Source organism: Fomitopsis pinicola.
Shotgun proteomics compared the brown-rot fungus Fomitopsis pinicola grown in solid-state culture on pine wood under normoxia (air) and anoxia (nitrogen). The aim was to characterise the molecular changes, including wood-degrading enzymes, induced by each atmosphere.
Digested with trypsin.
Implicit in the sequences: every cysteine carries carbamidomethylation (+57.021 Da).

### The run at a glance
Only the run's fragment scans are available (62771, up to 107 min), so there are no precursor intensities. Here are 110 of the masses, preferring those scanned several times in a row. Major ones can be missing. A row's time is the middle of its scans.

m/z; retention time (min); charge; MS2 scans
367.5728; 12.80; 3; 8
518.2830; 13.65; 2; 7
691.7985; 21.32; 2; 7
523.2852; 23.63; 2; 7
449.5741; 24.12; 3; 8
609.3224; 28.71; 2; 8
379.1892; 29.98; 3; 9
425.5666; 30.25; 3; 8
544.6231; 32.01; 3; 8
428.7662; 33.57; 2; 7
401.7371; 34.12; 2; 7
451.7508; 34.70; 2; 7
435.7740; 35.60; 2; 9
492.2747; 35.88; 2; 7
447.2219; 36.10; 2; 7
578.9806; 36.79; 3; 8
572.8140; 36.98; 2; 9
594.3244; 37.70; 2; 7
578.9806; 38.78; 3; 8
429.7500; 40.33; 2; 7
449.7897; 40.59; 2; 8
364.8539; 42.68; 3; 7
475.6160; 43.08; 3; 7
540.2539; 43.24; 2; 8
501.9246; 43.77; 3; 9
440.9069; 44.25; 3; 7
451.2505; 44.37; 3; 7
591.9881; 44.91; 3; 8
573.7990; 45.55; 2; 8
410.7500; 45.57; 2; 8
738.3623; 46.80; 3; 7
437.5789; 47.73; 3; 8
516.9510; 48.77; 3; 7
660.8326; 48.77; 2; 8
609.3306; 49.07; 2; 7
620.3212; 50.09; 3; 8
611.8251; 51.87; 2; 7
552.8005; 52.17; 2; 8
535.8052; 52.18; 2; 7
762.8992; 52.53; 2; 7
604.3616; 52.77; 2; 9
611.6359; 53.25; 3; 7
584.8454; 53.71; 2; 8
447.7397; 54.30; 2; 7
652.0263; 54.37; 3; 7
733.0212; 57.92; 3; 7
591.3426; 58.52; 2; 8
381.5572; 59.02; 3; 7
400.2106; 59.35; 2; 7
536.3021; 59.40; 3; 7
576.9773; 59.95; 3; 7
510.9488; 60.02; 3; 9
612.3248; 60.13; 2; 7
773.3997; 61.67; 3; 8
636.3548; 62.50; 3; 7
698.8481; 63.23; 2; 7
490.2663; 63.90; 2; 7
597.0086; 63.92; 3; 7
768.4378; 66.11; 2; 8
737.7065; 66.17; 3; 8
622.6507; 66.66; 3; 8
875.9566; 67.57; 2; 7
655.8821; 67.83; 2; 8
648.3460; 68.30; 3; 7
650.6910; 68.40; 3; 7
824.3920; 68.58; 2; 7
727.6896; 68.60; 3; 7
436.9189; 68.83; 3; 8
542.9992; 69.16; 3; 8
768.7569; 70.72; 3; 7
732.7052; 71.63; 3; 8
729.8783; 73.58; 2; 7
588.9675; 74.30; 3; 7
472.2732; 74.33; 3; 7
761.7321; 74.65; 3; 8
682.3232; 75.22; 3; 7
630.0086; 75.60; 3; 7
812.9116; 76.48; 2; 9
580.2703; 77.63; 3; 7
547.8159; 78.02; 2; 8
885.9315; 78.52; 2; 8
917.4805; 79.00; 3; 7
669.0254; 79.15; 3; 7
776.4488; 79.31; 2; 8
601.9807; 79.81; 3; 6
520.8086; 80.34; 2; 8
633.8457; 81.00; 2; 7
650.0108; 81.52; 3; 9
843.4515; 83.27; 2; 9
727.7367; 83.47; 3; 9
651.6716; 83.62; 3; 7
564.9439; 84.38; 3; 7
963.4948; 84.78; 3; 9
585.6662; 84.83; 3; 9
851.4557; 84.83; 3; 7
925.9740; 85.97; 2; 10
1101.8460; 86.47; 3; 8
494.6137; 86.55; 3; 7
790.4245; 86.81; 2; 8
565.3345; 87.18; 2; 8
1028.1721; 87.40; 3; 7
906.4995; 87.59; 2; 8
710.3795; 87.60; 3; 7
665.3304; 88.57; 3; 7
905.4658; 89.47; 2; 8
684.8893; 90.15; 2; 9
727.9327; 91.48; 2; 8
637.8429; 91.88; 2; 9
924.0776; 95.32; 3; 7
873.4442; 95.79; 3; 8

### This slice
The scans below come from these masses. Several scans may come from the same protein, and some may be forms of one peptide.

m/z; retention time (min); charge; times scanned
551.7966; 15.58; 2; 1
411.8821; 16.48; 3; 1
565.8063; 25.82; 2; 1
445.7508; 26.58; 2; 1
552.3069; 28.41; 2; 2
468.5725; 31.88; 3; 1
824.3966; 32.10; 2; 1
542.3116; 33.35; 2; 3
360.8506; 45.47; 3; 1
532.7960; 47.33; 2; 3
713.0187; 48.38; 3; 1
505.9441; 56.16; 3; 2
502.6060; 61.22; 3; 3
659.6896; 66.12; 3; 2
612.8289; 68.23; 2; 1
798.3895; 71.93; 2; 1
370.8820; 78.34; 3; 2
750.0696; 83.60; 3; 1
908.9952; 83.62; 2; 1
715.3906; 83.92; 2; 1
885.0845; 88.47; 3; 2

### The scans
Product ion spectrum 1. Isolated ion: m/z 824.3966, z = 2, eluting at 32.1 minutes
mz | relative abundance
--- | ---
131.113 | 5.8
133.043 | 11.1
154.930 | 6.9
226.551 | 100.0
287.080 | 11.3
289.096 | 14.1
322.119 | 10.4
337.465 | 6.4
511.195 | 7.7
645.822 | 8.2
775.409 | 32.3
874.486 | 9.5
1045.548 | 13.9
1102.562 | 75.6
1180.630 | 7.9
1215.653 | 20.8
Identified fragments:
775.409 y8
874.486 y9
1045.548 y11
1102.562 y12
1215.653 y13
287.080 b3-H2O
289.096 internal CQ
133.043 imm. C(cam)
Assignment: GSCQIGGNVSTNAGGLR
Est. probability: 90%
From: FAD-binding PCMH-type domain-containing protein (FOMPIDRAFT_1021929, S8FSP5, Fomitopsis schrenkii)

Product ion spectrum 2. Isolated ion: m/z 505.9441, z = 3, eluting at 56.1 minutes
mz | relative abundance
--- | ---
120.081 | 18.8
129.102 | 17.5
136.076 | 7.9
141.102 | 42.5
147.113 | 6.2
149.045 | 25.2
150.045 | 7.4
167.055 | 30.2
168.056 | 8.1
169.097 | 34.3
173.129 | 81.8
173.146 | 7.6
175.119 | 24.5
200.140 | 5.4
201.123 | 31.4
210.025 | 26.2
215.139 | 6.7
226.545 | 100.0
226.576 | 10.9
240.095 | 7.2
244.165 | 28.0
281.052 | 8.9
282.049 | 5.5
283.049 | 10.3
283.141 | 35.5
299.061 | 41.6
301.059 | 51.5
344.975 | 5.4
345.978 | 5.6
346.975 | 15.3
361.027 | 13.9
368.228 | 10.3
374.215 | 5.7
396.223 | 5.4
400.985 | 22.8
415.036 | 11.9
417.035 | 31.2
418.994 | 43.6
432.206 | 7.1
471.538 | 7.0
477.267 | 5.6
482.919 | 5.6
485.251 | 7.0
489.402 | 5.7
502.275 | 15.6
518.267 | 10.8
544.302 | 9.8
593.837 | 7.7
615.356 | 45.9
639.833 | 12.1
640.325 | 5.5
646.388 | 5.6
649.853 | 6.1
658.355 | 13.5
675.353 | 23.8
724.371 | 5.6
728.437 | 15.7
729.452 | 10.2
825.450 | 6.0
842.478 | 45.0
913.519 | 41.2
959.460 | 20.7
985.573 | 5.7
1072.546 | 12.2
Identified fragments:
147.113 y1
244.165 y2
544.302 y9++
593.837 y10++
396.223 y10+++
658.355 y11++
201.123 b2
129.102 y1-H2O
173.129 a2
120.081 imm. F
Assignment: SLEVSFRPQDLPK
Est. probability: 90%
From: AB hydrolase-1 domain-containing protein (FOMPIDRAFT_1050327, S8E3P9, Fomitopsis schrenkii)

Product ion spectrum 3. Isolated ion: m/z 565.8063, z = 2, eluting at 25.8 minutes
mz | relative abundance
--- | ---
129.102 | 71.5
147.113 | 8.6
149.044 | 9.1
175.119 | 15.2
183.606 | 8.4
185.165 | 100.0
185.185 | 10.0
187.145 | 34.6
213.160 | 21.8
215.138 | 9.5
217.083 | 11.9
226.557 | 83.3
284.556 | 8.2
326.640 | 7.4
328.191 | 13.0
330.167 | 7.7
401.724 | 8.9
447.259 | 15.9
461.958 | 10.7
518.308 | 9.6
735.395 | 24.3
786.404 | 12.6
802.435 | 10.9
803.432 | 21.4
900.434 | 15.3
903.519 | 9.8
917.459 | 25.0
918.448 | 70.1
Identified fragments:
147.113 y1
447.259 y4
803.432 y8
918.448 y9
213.160 b2
328.191 b3
129.102 y1-H2O
786.404 y8-NH3
900.434 y9-H2O
185.165 a2
Assignment: LVDGGLEAQTK
Est. probability: 80%
Alternatives: none of these 20%
From: YjgF-like protein (FOMPIDRAFT_1141059, S8FRH2, Fomitopsis schrenkii), if the peptide is right

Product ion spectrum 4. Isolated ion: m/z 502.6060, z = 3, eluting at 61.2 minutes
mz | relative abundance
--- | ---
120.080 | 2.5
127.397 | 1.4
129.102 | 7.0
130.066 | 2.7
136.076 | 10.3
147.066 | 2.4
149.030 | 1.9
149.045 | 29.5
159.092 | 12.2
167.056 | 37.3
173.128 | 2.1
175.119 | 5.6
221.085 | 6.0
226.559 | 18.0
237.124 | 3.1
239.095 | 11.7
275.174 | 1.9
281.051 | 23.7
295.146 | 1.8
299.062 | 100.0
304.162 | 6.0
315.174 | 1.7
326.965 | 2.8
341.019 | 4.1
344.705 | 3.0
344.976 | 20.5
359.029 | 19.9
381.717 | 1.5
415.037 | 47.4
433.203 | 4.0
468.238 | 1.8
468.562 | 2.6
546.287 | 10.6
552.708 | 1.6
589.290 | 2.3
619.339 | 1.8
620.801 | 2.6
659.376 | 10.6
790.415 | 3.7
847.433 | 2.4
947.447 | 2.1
Identified fragments:
175.119 y1
304.162 y2
433.203 y3
546.287 y4
659.376 y5
790.415 y6
619.339 b5
847.433 b7
136.076 imm. Y
Assignment: VKDLYPMLLEER
Est. probability: 90%
From: Heme haloperoxidase family profile domain-containing protein (FOMPIDRAFT_1048262, S8EAD3, Fomitopsis schrenkii)

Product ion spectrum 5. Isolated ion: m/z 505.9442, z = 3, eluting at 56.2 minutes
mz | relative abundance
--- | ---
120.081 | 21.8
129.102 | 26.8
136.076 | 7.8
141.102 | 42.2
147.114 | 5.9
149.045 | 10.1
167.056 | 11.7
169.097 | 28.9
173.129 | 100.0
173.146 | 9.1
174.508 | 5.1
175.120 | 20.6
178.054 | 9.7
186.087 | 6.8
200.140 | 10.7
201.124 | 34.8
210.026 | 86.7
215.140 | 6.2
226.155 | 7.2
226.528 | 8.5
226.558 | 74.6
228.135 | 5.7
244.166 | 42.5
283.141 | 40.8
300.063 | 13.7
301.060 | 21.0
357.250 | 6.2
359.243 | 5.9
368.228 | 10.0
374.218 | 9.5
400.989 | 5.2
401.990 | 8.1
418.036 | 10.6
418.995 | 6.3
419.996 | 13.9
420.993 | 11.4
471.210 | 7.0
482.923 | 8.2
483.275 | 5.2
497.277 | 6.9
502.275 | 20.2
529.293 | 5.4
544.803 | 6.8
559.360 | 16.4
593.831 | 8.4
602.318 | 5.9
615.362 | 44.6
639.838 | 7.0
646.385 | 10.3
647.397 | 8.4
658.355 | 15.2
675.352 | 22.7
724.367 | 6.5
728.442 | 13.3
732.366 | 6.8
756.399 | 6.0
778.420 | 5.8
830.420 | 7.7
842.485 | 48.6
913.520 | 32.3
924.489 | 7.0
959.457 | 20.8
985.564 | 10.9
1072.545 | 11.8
The same precursor as scan 2 and at about the same time. The peaks in common include that scan's b2, y1, y2, y10++ and y11++.
Identified fragments:
147.114 y1
244.166 y2
357.250 y3
593.831 y10++
658.355 y11++
201.124 b2
129.102 y1-H2O
226.155 y2-H2O
173.129 a2
529.293 internal FRPQ
120.081 imm. F
Assignment: SLEVSFRPQDLPK
Est. probability: 90%
From: AB hydrolase-1 domain-containing protein (FOMPIDRAFT_1050327, S8E3P9, Fomitopsis schrenkii)
Apparently also in the isolation window: LSAKEPELSSLLAR [z=3] - y1 175.120, y3 359.243, y5 559.360, y6 646.385, y9 985.564

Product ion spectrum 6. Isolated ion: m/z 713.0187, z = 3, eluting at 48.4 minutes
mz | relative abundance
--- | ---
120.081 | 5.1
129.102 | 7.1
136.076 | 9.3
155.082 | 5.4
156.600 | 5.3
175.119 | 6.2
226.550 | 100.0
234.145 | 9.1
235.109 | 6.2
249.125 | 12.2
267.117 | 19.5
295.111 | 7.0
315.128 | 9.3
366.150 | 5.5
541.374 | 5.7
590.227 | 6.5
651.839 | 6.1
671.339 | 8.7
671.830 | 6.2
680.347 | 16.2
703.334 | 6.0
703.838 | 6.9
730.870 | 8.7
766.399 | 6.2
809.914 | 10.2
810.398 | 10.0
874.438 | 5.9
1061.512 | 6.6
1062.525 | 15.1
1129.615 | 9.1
Identified fragments:
175.119 y1
651.839 y12++
680.347 y13++
730.870 y14++
766.399 y15++
809.914 y16++
874.438 y17++
671.339 y13-H2O++
671.830 y13-NH3++
249.125 a2
120.081 imm. F
Assignment: EFLESATGPDNTLTKGDVSR
Est. probability: 90%
From: Heme haloperoxidase family profile domain-containing protein (FOMPIDRAFT_1048262, S8EAD3, Fomitopsis schrenkii)

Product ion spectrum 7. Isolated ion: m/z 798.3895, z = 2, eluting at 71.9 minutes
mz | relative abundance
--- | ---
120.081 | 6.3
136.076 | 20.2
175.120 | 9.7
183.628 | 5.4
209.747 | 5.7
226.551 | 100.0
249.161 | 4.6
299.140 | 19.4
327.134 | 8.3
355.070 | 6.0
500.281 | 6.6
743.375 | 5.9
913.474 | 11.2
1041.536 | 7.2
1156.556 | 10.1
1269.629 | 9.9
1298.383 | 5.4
Identified fragments:
175.120 y1
500.281 y4
743.375 y6
913.474 y8
1041.536 y9
1156.556 y10
1269.629 y11
327.134 b2
299.140 a2
136.076 imm. Y
Assignment: YYLDQGLENPLDR
Est. probability: 99%
From: Dynein heavy chain, cytoplasmic (FOMPIDRAFT_150781, S8DMC6, Fomitopsis schrenkii)

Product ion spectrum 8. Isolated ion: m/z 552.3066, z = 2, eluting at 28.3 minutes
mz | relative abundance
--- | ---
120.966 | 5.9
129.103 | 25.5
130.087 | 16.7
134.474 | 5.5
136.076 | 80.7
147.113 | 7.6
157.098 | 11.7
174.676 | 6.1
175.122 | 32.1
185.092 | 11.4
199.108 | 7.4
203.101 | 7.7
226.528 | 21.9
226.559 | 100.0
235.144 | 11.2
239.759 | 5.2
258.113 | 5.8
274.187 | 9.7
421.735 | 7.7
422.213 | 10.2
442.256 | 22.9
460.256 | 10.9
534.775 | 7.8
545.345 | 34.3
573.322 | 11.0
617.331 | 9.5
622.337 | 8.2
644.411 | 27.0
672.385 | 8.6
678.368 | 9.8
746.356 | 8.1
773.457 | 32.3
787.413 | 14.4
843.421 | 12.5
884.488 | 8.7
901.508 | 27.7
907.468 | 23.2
Identified fragments:
175.122 y1
274.187 y2
545.345 y5
644.411 y6
773.457 y7
901.508 y8
203.101 b2
884.488 y8-NH3
442.256 y8-H2O++
185.092 b2-H2O
Assignment: TTQEVSAIVR
Est. probability: 99%
From: FAD-binding PCMH-type domain-containing protein (FOMPIDRAFT_1021929, S8FSP5, Fomitopsis schrenkii)

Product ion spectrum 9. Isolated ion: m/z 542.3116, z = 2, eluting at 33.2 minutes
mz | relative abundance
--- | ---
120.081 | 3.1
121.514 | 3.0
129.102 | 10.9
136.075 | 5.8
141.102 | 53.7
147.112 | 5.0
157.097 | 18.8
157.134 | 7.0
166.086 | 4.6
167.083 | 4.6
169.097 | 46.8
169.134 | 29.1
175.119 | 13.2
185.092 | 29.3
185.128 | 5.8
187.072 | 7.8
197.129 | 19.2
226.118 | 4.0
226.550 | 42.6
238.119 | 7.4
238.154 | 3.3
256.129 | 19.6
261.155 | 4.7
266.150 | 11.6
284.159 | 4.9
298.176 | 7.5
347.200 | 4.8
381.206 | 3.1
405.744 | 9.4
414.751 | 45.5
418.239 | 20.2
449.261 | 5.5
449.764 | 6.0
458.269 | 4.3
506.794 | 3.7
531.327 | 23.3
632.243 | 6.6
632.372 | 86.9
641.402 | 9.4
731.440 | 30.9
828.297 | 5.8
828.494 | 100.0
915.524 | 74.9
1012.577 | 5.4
Identified fragments:
175.119 y1
347.200 y3
418.239 y4
531.327 y5
632.372 y6
731.440 y7
828.494 y8
414.751 y8++
915.524 y9
458.269 y9++
1012.577 y10
506.794 y10++
169.097 b2
256.129 b3
405.744 y8-H2O++
449.261 y9-H2O++
238.119 b3-H2O
141.102 a2
157.097 internal PS-CO
157.134 internal IA-CO
167.083 internal PS-H2O
169.134 internal PV-CO
185.092 internal PS
185.128 internal IA
197.129 internal PV
266.150 internal SPV-H2O
284.159 internal SPV
298.176 internal PVT
449.764 y9-H2O++ isotope
Assignment: APSPVTIAATR
Est. probability: 99%
From: Heme haloperoxidase family profile domain-containing protein (FOMPIDRAFT_1048262, S8EAD3, Fomitopsis schrenkii)

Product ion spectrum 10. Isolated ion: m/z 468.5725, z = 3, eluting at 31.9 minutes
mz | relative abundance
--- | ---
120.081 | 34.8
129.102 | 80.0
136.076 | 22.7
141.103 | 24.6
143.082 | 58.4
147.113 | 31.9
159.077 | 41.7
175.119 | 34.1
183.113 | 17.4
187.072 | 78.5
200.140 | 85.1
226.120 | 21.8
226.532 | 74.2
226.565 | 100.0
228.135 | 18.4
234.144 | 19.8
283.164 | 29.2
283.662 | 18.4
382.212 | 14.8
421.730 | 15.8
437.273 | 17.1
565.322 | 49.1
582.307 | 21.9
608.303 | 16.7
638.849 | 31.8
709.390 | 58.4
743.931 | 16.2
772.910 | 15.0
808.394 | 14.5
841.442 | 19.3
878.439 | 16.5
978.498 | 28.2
Identified fragments:
175.119 y1
565.322 y5
283.164 y5++
187.072 b2
159.077 a2
226.120 internal PAG
Assignment: DAAPAGADGLPGVHR
Est. probability: 80%
Alternatives: none of these 20%
From: Sucraseferredoxin-like protein (FOMPIDRAFT_1022273, S8FR50, Fomitopsis schrenkii), if the peptide is right

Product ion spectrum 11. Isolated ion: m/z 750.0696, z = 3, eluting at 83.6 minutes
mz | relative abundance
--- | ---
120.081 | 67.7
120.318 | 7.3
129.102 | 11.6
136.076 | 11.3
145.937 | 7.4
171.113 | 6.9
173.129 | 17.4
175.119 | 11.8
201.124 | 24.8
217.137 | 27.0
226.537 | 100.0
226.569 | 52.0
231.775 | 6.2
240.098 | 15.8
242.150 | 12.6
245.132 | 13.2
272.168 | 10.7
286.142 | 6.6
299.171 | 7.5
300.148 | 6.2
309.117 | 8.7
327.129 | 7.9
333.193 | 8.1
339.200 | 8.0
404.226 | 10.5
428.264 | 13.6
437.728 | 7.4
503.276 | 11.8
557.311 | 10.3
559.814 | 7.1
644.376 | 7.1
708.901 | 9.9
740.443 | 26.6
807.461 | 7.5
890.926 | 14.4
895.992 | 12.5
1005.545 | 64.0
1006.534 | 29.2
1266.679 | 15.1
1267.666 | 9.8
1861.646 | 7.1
Identified fragments:
175.119 y1
1005.545 b9
503.276 b9++
559.814 b10++
Assignment: LVHELLADNLRQWREEAR
Est. probability: 30%
Alternatives: none of these 70%
From: F-box domain-containing protein (DAEQUDRAFT_731572, A0A165M736, Daedalea quercina), if the peptide is right

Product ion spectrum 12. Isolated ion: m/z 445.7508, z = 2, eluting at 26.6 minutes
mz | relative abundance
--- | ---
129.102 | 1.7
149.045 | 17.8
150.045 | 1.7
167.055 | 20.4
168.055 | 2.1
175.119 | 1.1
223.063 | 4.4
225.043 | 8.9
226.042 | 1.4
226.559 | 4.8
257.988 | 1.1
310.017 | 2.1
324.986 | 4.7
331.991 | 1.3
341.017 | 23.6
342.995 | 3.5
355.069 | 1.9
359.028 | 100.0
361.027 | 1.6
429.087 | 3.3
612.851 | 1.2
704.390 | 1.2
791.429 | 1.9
Identified fragments:
704.390 y6
791.429 y7
129.102 y1-H2O
Assignment: VSDKEKGK
Est. probability: 90%
From: Kinesin-domain-containing protein (DAEQUDRAFT_753872, A0A165U5L4, Daedalea quercina)

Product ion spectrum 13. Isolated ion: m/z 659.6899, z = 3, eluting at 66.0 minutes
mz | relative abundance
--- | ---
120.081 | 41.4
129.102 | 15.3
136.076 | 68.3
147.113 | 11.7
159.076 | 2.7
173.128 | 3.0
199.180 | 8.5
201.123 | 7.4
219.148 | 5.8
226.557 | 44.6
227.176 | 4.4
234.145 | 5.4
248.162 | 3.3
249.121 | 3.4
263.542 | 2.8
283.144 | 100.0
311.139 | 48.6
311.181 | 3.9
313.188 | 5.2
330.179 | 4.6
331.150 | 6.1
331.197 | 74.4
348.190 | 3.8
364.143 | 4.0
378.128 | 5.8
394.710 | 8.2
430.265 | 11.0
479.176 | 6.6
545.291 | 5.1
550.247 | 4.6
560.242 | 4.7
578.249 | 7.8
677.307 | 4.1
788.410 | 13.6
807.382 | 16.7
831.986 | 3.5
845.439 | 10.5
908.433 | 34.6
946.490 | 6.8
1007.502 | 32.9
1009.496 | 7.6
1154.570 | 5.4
Identified fragments:
147.113 y1
248.162 y2
788.410 y7
394.710 y7++
845.439 y8
946.490 y9
227.176 b2
129.102 y1-H2O
234.145 b4-NH3++
199.180 a2
120.081 imm. F
Assignment: LIKEFLESATGPDNTLTK
Est. probability: 90%
From: Heme haloperoxidase family profile domain-containing protein (FOMPIDRAFT_1048262, S8EAD3, Fomitopsis schrenkii)
Apparently also in the isolation window: YFVTFDDVPSK [z=2] - b2 311.139, y3 331.197, y4 430.265, y5 545.291, y8 908.433, y9 1007.502, y10 1154.570

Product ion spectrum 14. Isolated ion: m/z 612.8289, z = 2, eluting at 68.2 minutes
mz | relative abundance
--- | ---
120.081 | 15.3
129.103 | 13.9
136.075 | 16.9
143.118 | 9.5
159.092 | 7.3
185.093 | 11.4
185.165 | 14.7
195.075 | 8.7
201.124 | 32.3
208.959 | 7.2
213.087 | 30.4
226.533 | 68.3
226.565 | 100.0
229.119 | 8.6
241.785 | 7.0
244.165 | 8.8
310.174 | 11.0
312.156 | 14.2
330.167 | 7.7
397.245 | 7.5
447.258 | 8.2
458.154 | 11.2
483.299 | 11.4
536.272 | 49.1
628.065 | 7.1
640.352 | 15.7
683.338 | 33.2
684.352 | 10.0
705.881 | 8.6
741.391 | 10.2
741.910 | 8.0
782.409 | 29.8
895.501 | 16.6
Identified fragments:
310.174 y2
536.272 y4
683.338 y5
782.409 y6
895.501 y7
330.167 b3
129.103 y1-H2O
213.087 b2-H2O
312.156 b3-H2O
120.081 imm. F
136.075 imm. Y
Assignment: ETVLVFPEYK
Est. probability: 99%
From: Sucraseferredoxin-like protein (FOMPIDRAFT_1022273, S8FR50, Fomitopsis schrenkii)

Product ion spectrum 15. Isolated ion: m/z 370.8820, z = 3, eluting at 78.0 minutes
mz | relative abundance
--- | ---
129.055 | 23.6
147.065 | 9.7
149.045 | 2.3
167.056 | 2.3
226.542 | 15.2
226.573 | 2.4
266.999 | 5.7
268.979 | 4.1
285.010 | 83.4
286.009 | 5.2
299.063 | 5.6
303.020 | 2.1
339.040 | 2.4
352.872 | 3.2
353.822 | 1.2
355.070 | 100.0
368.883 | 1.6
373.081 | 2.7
Identified fragments: no assignments
Assignment: not identified

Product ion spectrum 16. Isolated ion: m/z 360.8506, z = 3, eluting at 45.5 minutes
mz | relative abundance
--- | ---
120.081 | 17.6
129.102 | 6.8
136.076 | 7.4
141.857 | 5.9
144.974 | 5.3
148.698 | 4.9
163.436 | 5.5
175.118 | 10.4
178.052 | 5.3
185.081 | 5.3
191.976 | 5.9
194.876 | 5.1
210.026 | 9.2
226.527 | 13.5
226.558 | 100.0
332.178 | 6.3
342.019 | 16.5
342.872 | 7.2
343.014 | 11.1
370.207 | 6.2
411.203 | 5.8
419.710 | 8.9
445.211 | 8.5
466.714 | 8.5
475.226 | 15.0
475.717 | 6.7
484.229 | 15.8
Identified fragments: no assignments
Assignment: none found

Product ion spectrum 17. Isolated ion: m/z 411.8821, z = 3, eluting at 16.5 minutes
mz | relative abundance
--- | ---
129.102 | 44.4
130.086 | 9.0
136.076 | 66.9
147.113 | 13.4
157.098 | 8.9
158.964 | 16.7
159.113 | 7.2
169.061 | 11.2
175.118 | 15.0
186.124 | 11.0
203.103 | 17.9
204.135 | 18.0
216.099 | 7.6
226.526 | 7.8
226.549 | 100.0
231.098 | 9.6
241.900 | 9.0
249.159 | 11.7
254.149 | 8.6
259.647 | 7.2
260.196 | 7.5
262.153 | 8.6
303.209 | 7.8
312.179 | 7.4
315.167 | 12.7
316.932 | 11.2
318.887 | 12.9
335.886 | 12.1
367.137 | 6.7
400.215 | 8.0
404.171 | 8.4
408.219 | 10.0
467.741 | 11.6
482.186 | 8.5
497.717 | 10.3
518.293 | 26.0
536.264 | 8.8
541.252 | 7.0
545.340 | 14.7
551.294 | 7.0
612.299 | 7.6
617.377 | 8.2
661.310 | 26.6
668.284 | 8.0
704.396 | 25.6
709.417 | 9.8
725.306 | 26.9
Identified fragments:
147.113 y1
204.135 y2
518.293 y5
259.647 y5++
704.396 y7
467.741 y9++
129.102 y1-H2O
130.086 y1-NH3
186.124 y2-H2O
315.167 y3-H2O
408.219 y8-H2O++
169.061 b2-H2O
Assignment: EGLTESVGKEGK
Est. probability: 90%
From: FAD-binding PCMH-type domain-containing protein (FOMPIDRAFT_1021929, S8FSP5, Fomitopsis schrenkii)

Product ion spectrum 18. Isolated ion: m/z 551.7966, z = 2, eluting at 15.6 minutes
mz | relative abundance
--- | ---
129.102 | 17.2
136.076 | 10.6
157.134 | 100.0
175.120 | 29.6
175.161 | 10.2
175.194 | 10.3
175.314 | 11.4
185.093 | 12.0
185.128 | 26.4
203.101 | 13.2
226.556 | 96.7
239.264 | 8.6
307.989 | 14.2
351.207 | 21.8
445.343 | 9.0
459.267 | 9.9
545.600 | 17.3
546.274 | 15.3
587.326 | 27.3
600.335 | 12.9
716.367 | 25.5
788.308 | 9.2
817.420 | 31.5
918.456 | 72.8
Identified fragments:
175.120 y1
459.267 y4
587.326 y5
716.367 y6
817.420 y7
918.456 y8
185.128 b2
157.134 a2
185.093 internal TT-H2O
203.101 internal TT
Assignment: AITTEQQGVR
Est. probability: 99%
From: Phosphoglycerate dehydrogenase (FOMPIDRAFT_1157750, S8EI19, Fomitopsis schrenkii)

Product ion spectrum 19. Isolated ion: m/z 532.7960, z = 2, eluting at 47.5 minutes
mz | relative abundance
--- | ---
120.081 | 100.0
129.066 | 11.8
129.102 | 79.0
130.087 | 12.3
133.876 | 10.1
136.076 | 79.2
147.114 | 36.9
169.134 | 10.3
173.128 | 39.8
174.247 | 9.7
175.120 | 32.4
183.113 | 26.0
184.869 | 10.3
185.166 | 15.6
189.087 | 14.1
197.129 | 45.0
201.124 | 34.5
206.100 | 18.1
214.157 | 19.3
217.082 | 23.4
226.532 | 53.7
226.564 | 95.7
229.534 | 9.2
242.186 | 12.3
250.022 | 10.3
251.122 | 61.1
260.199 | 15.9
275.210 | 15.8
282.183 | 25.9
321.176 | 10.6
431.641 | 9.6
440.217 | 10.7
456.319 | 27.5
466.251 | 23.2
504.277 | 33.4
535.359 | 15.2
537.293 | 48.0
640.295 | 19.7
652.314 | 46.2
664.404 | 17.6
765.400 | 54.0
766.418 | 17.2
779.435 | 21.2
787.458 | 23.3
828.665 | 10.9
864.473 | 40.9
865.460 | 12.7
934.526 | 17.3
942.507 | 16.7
Identified fragments: no assignments
Assignment: unknown

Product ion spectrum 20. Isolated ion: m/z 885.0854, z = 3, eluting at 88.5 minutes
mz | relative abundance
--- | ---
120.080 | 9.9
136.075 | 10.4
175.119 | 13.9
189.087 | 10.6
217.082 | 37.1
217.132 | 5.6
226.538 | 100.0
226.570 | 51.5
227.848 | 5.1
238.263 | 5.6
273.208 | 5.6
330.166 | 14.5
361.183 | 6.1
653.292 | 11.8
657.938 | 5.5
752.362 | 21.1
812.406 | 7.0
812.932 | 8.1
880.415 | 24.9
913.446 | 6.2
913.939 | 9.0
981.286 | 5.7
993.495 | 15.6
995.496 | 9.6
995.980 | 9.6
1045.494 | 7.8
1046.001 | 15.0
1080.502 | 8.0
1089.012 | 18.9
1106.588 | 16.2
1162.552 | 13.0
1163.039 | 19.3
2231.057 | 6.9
Identified fragments:
175.119 y1
361.183 y3
653.292 y5
752.362 y6
880.415 y7
993.495 y8
1106.588 y9
913.446 y16++
1045.494 y18++
1089.012 y19++
1162.552 y20++
217.082 b2
330.166 b3
1080.502 y19-NH3++
189.087 a2
120.080 imm. F
136.075 imm. Y
1046.001 y18++ isotope
Assignment: SEIFSTYSDNQPGVLIQVYEGER and a sodium ion in place of a proton (+21.982 Da), position not fixed by the fragments
Est. probability: 90%
From: Transcriptional coregulator SSA1 (DAEQUDRAFT_812313, A0A165PFM6, Daedalea quercina)

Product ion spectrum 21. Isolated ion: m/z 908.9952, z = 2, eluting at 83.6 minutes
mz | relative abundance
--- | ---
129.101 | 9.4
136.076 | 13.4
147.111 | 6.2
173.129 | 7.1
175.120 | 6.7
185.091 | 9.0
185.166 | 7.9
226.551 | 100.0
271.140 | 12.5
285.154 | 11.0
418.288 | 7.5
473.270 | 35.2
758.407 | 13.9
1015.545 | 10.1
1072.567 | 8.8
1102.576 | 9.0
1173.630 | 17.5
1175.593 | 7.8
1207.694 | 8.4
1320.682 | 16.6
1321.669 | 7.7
Identified fragments:
147.111 y1
473.270 y5
758.407 y8
1015.545 y11
1102.576 y12
1320.682 y14
271.140 b3
129.101 a2
285.154 internal GNL
Assignment: VGNLLFASGSLGIDPATGK
Est. probability: 90%
From: YjgF-like protein (FOMPIDRAFT_1141059, S8FRH2, Fomitopsis schrenkii)

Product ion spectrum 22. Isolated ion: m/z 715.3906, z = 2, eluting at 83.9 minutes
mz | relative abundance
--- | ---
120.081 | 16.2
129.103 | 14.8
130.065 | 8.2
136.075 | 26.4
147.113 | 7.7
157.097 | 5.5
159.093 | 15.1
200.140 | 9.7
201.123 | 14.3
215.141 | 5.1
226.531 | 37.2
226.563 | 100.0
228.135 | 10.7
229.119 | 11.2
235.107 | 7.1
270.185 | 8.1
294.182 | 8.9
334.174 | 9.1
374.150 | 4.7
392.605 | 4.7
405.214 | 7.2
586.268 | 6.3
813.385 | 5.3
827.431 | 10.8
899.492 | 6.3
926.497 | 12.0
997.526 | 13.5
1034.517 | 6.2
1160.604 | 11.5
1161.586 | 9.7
Identified fragments:
147.113 y1
294.182 y2
827.431 y7
926.497 y8
997.526 y9
1160.604 y10
157.097 b2
270.185 b3
405.214 y7-H2O++
129.103 a2
334.174 internal GIY
120.081 imm. F
136.075 imm. Y
Assignment: VGIYAVEAYGIFK
Est. probability: 99%
From: Uncharacterized protein (FOMPIDRAFT_1026456, S8DJ81, Fomitopsis schrenkii)

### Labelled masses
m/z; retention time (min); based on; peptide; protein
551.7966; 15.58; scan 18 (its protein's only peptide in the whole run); AITTEQQGVR; Phosphoglycerate dehydrogenase (S8EI19) (rests on one peptide)
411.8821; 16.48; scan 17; EGLTESVGKEGK; FAD-binding PCMH-type domain-containing protein (S8FSP5)
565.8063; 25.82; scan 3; LVDGGLEAQTK (uncertain); YjgF-like protein (S8FRH2), if the peptide is right
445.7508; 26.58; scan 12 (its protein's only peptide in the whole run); VSDKEKGK; Kinesin-domain-containing protein (A0A165U5L4) (rests on one peptide)
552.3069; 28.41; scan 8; TTQEVSAIVR; FAD-binding PCMH-type domain-containing protein (S8FSP5)
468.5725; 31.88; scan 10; DAAPAGADGLPGVHR (uncertain); Sucraseferredoxin-like protein (S8FR50), if the peptide is right
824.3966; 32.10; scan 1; GSCQIGGNVSTNAGGLR; FAD-binding PCMH-type domain-containing protein (S8FSP5)
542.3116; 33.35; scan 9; APSPVTIAATR; Heme haloperoxidase family profile domain-containing protein (S8EAD3)
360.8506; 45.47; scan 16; not assigned; -
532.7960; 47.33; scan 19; not assigned; -
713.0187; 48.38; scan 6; EFLESATGPDNTLTKGDVSR; Heme haloperoxidase family profile domain-containing protein (S8EAD3)
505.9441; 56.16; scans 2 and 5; SLEVSFRPQDLPK; AB hydrolase-1 domain-containing protein (S8E3P9)
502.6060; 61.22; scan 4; VKDLYPMLLEER; Heme haloperoxidase family profile domain-containing protein (S8EAD3)
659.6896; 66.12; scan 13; LIKEFLESATGPDNTLTK; Heme haloperoxidase family profile domain-containing protein (S8EAD3)
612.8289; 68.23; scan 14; ETVLVFPEYK; Sucraseferredoxin-like protein (S8FR50)
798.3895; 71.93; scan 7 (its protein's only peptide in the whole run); YYLDQGLENPLDR; Dynein heavy chain, cytoplasmic (S8DMC6) (rests on one peptide)
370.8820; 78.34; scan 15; not assigned; -
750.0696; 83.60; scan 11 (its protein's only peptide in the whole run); LVHELLADNLRQWREEAR (only a guess); F-box domain-containing protein (A0A165M736), if the peptide is right (rests on one peptide)
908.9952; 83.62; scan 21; VGNLLFASGSLGIDPATGK; YjgF-like protein (S8FRH2)
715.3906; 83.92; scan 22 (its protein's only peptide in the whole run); VGIYAVEAYGIFK; Uncharacterized protein (S8DJ81) (rests on one peptide)
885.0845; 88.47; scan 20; SEIFSTYSDNQPGVLIQVYEGER with a sodium ion in place of a proton (+21.982 Da) (unlocalised); Transcriptional coregulator SSA1 (A0A165PFM6)

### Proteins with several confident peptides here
- Scans 1, 8 and 17: 3 peptides of FAD-binding PCMH-type domain-containing protein (FOMPIDRAFT_1021929, S8FSP5, Fomitopsis schrenkii). These scans cover residues 82-91, 170-186 and 367-378 of its 506 residues.
- Scans 4, 6, 9 and 13: 4 peptides of Heme haloperoxidase family profile domain-containing protein (FOMPIDRAFT_1048262, S8EAD3, Fomitopsis schrenkii). These scans cover residues 2-12, 172-194 and 235-246 of its 296 residues.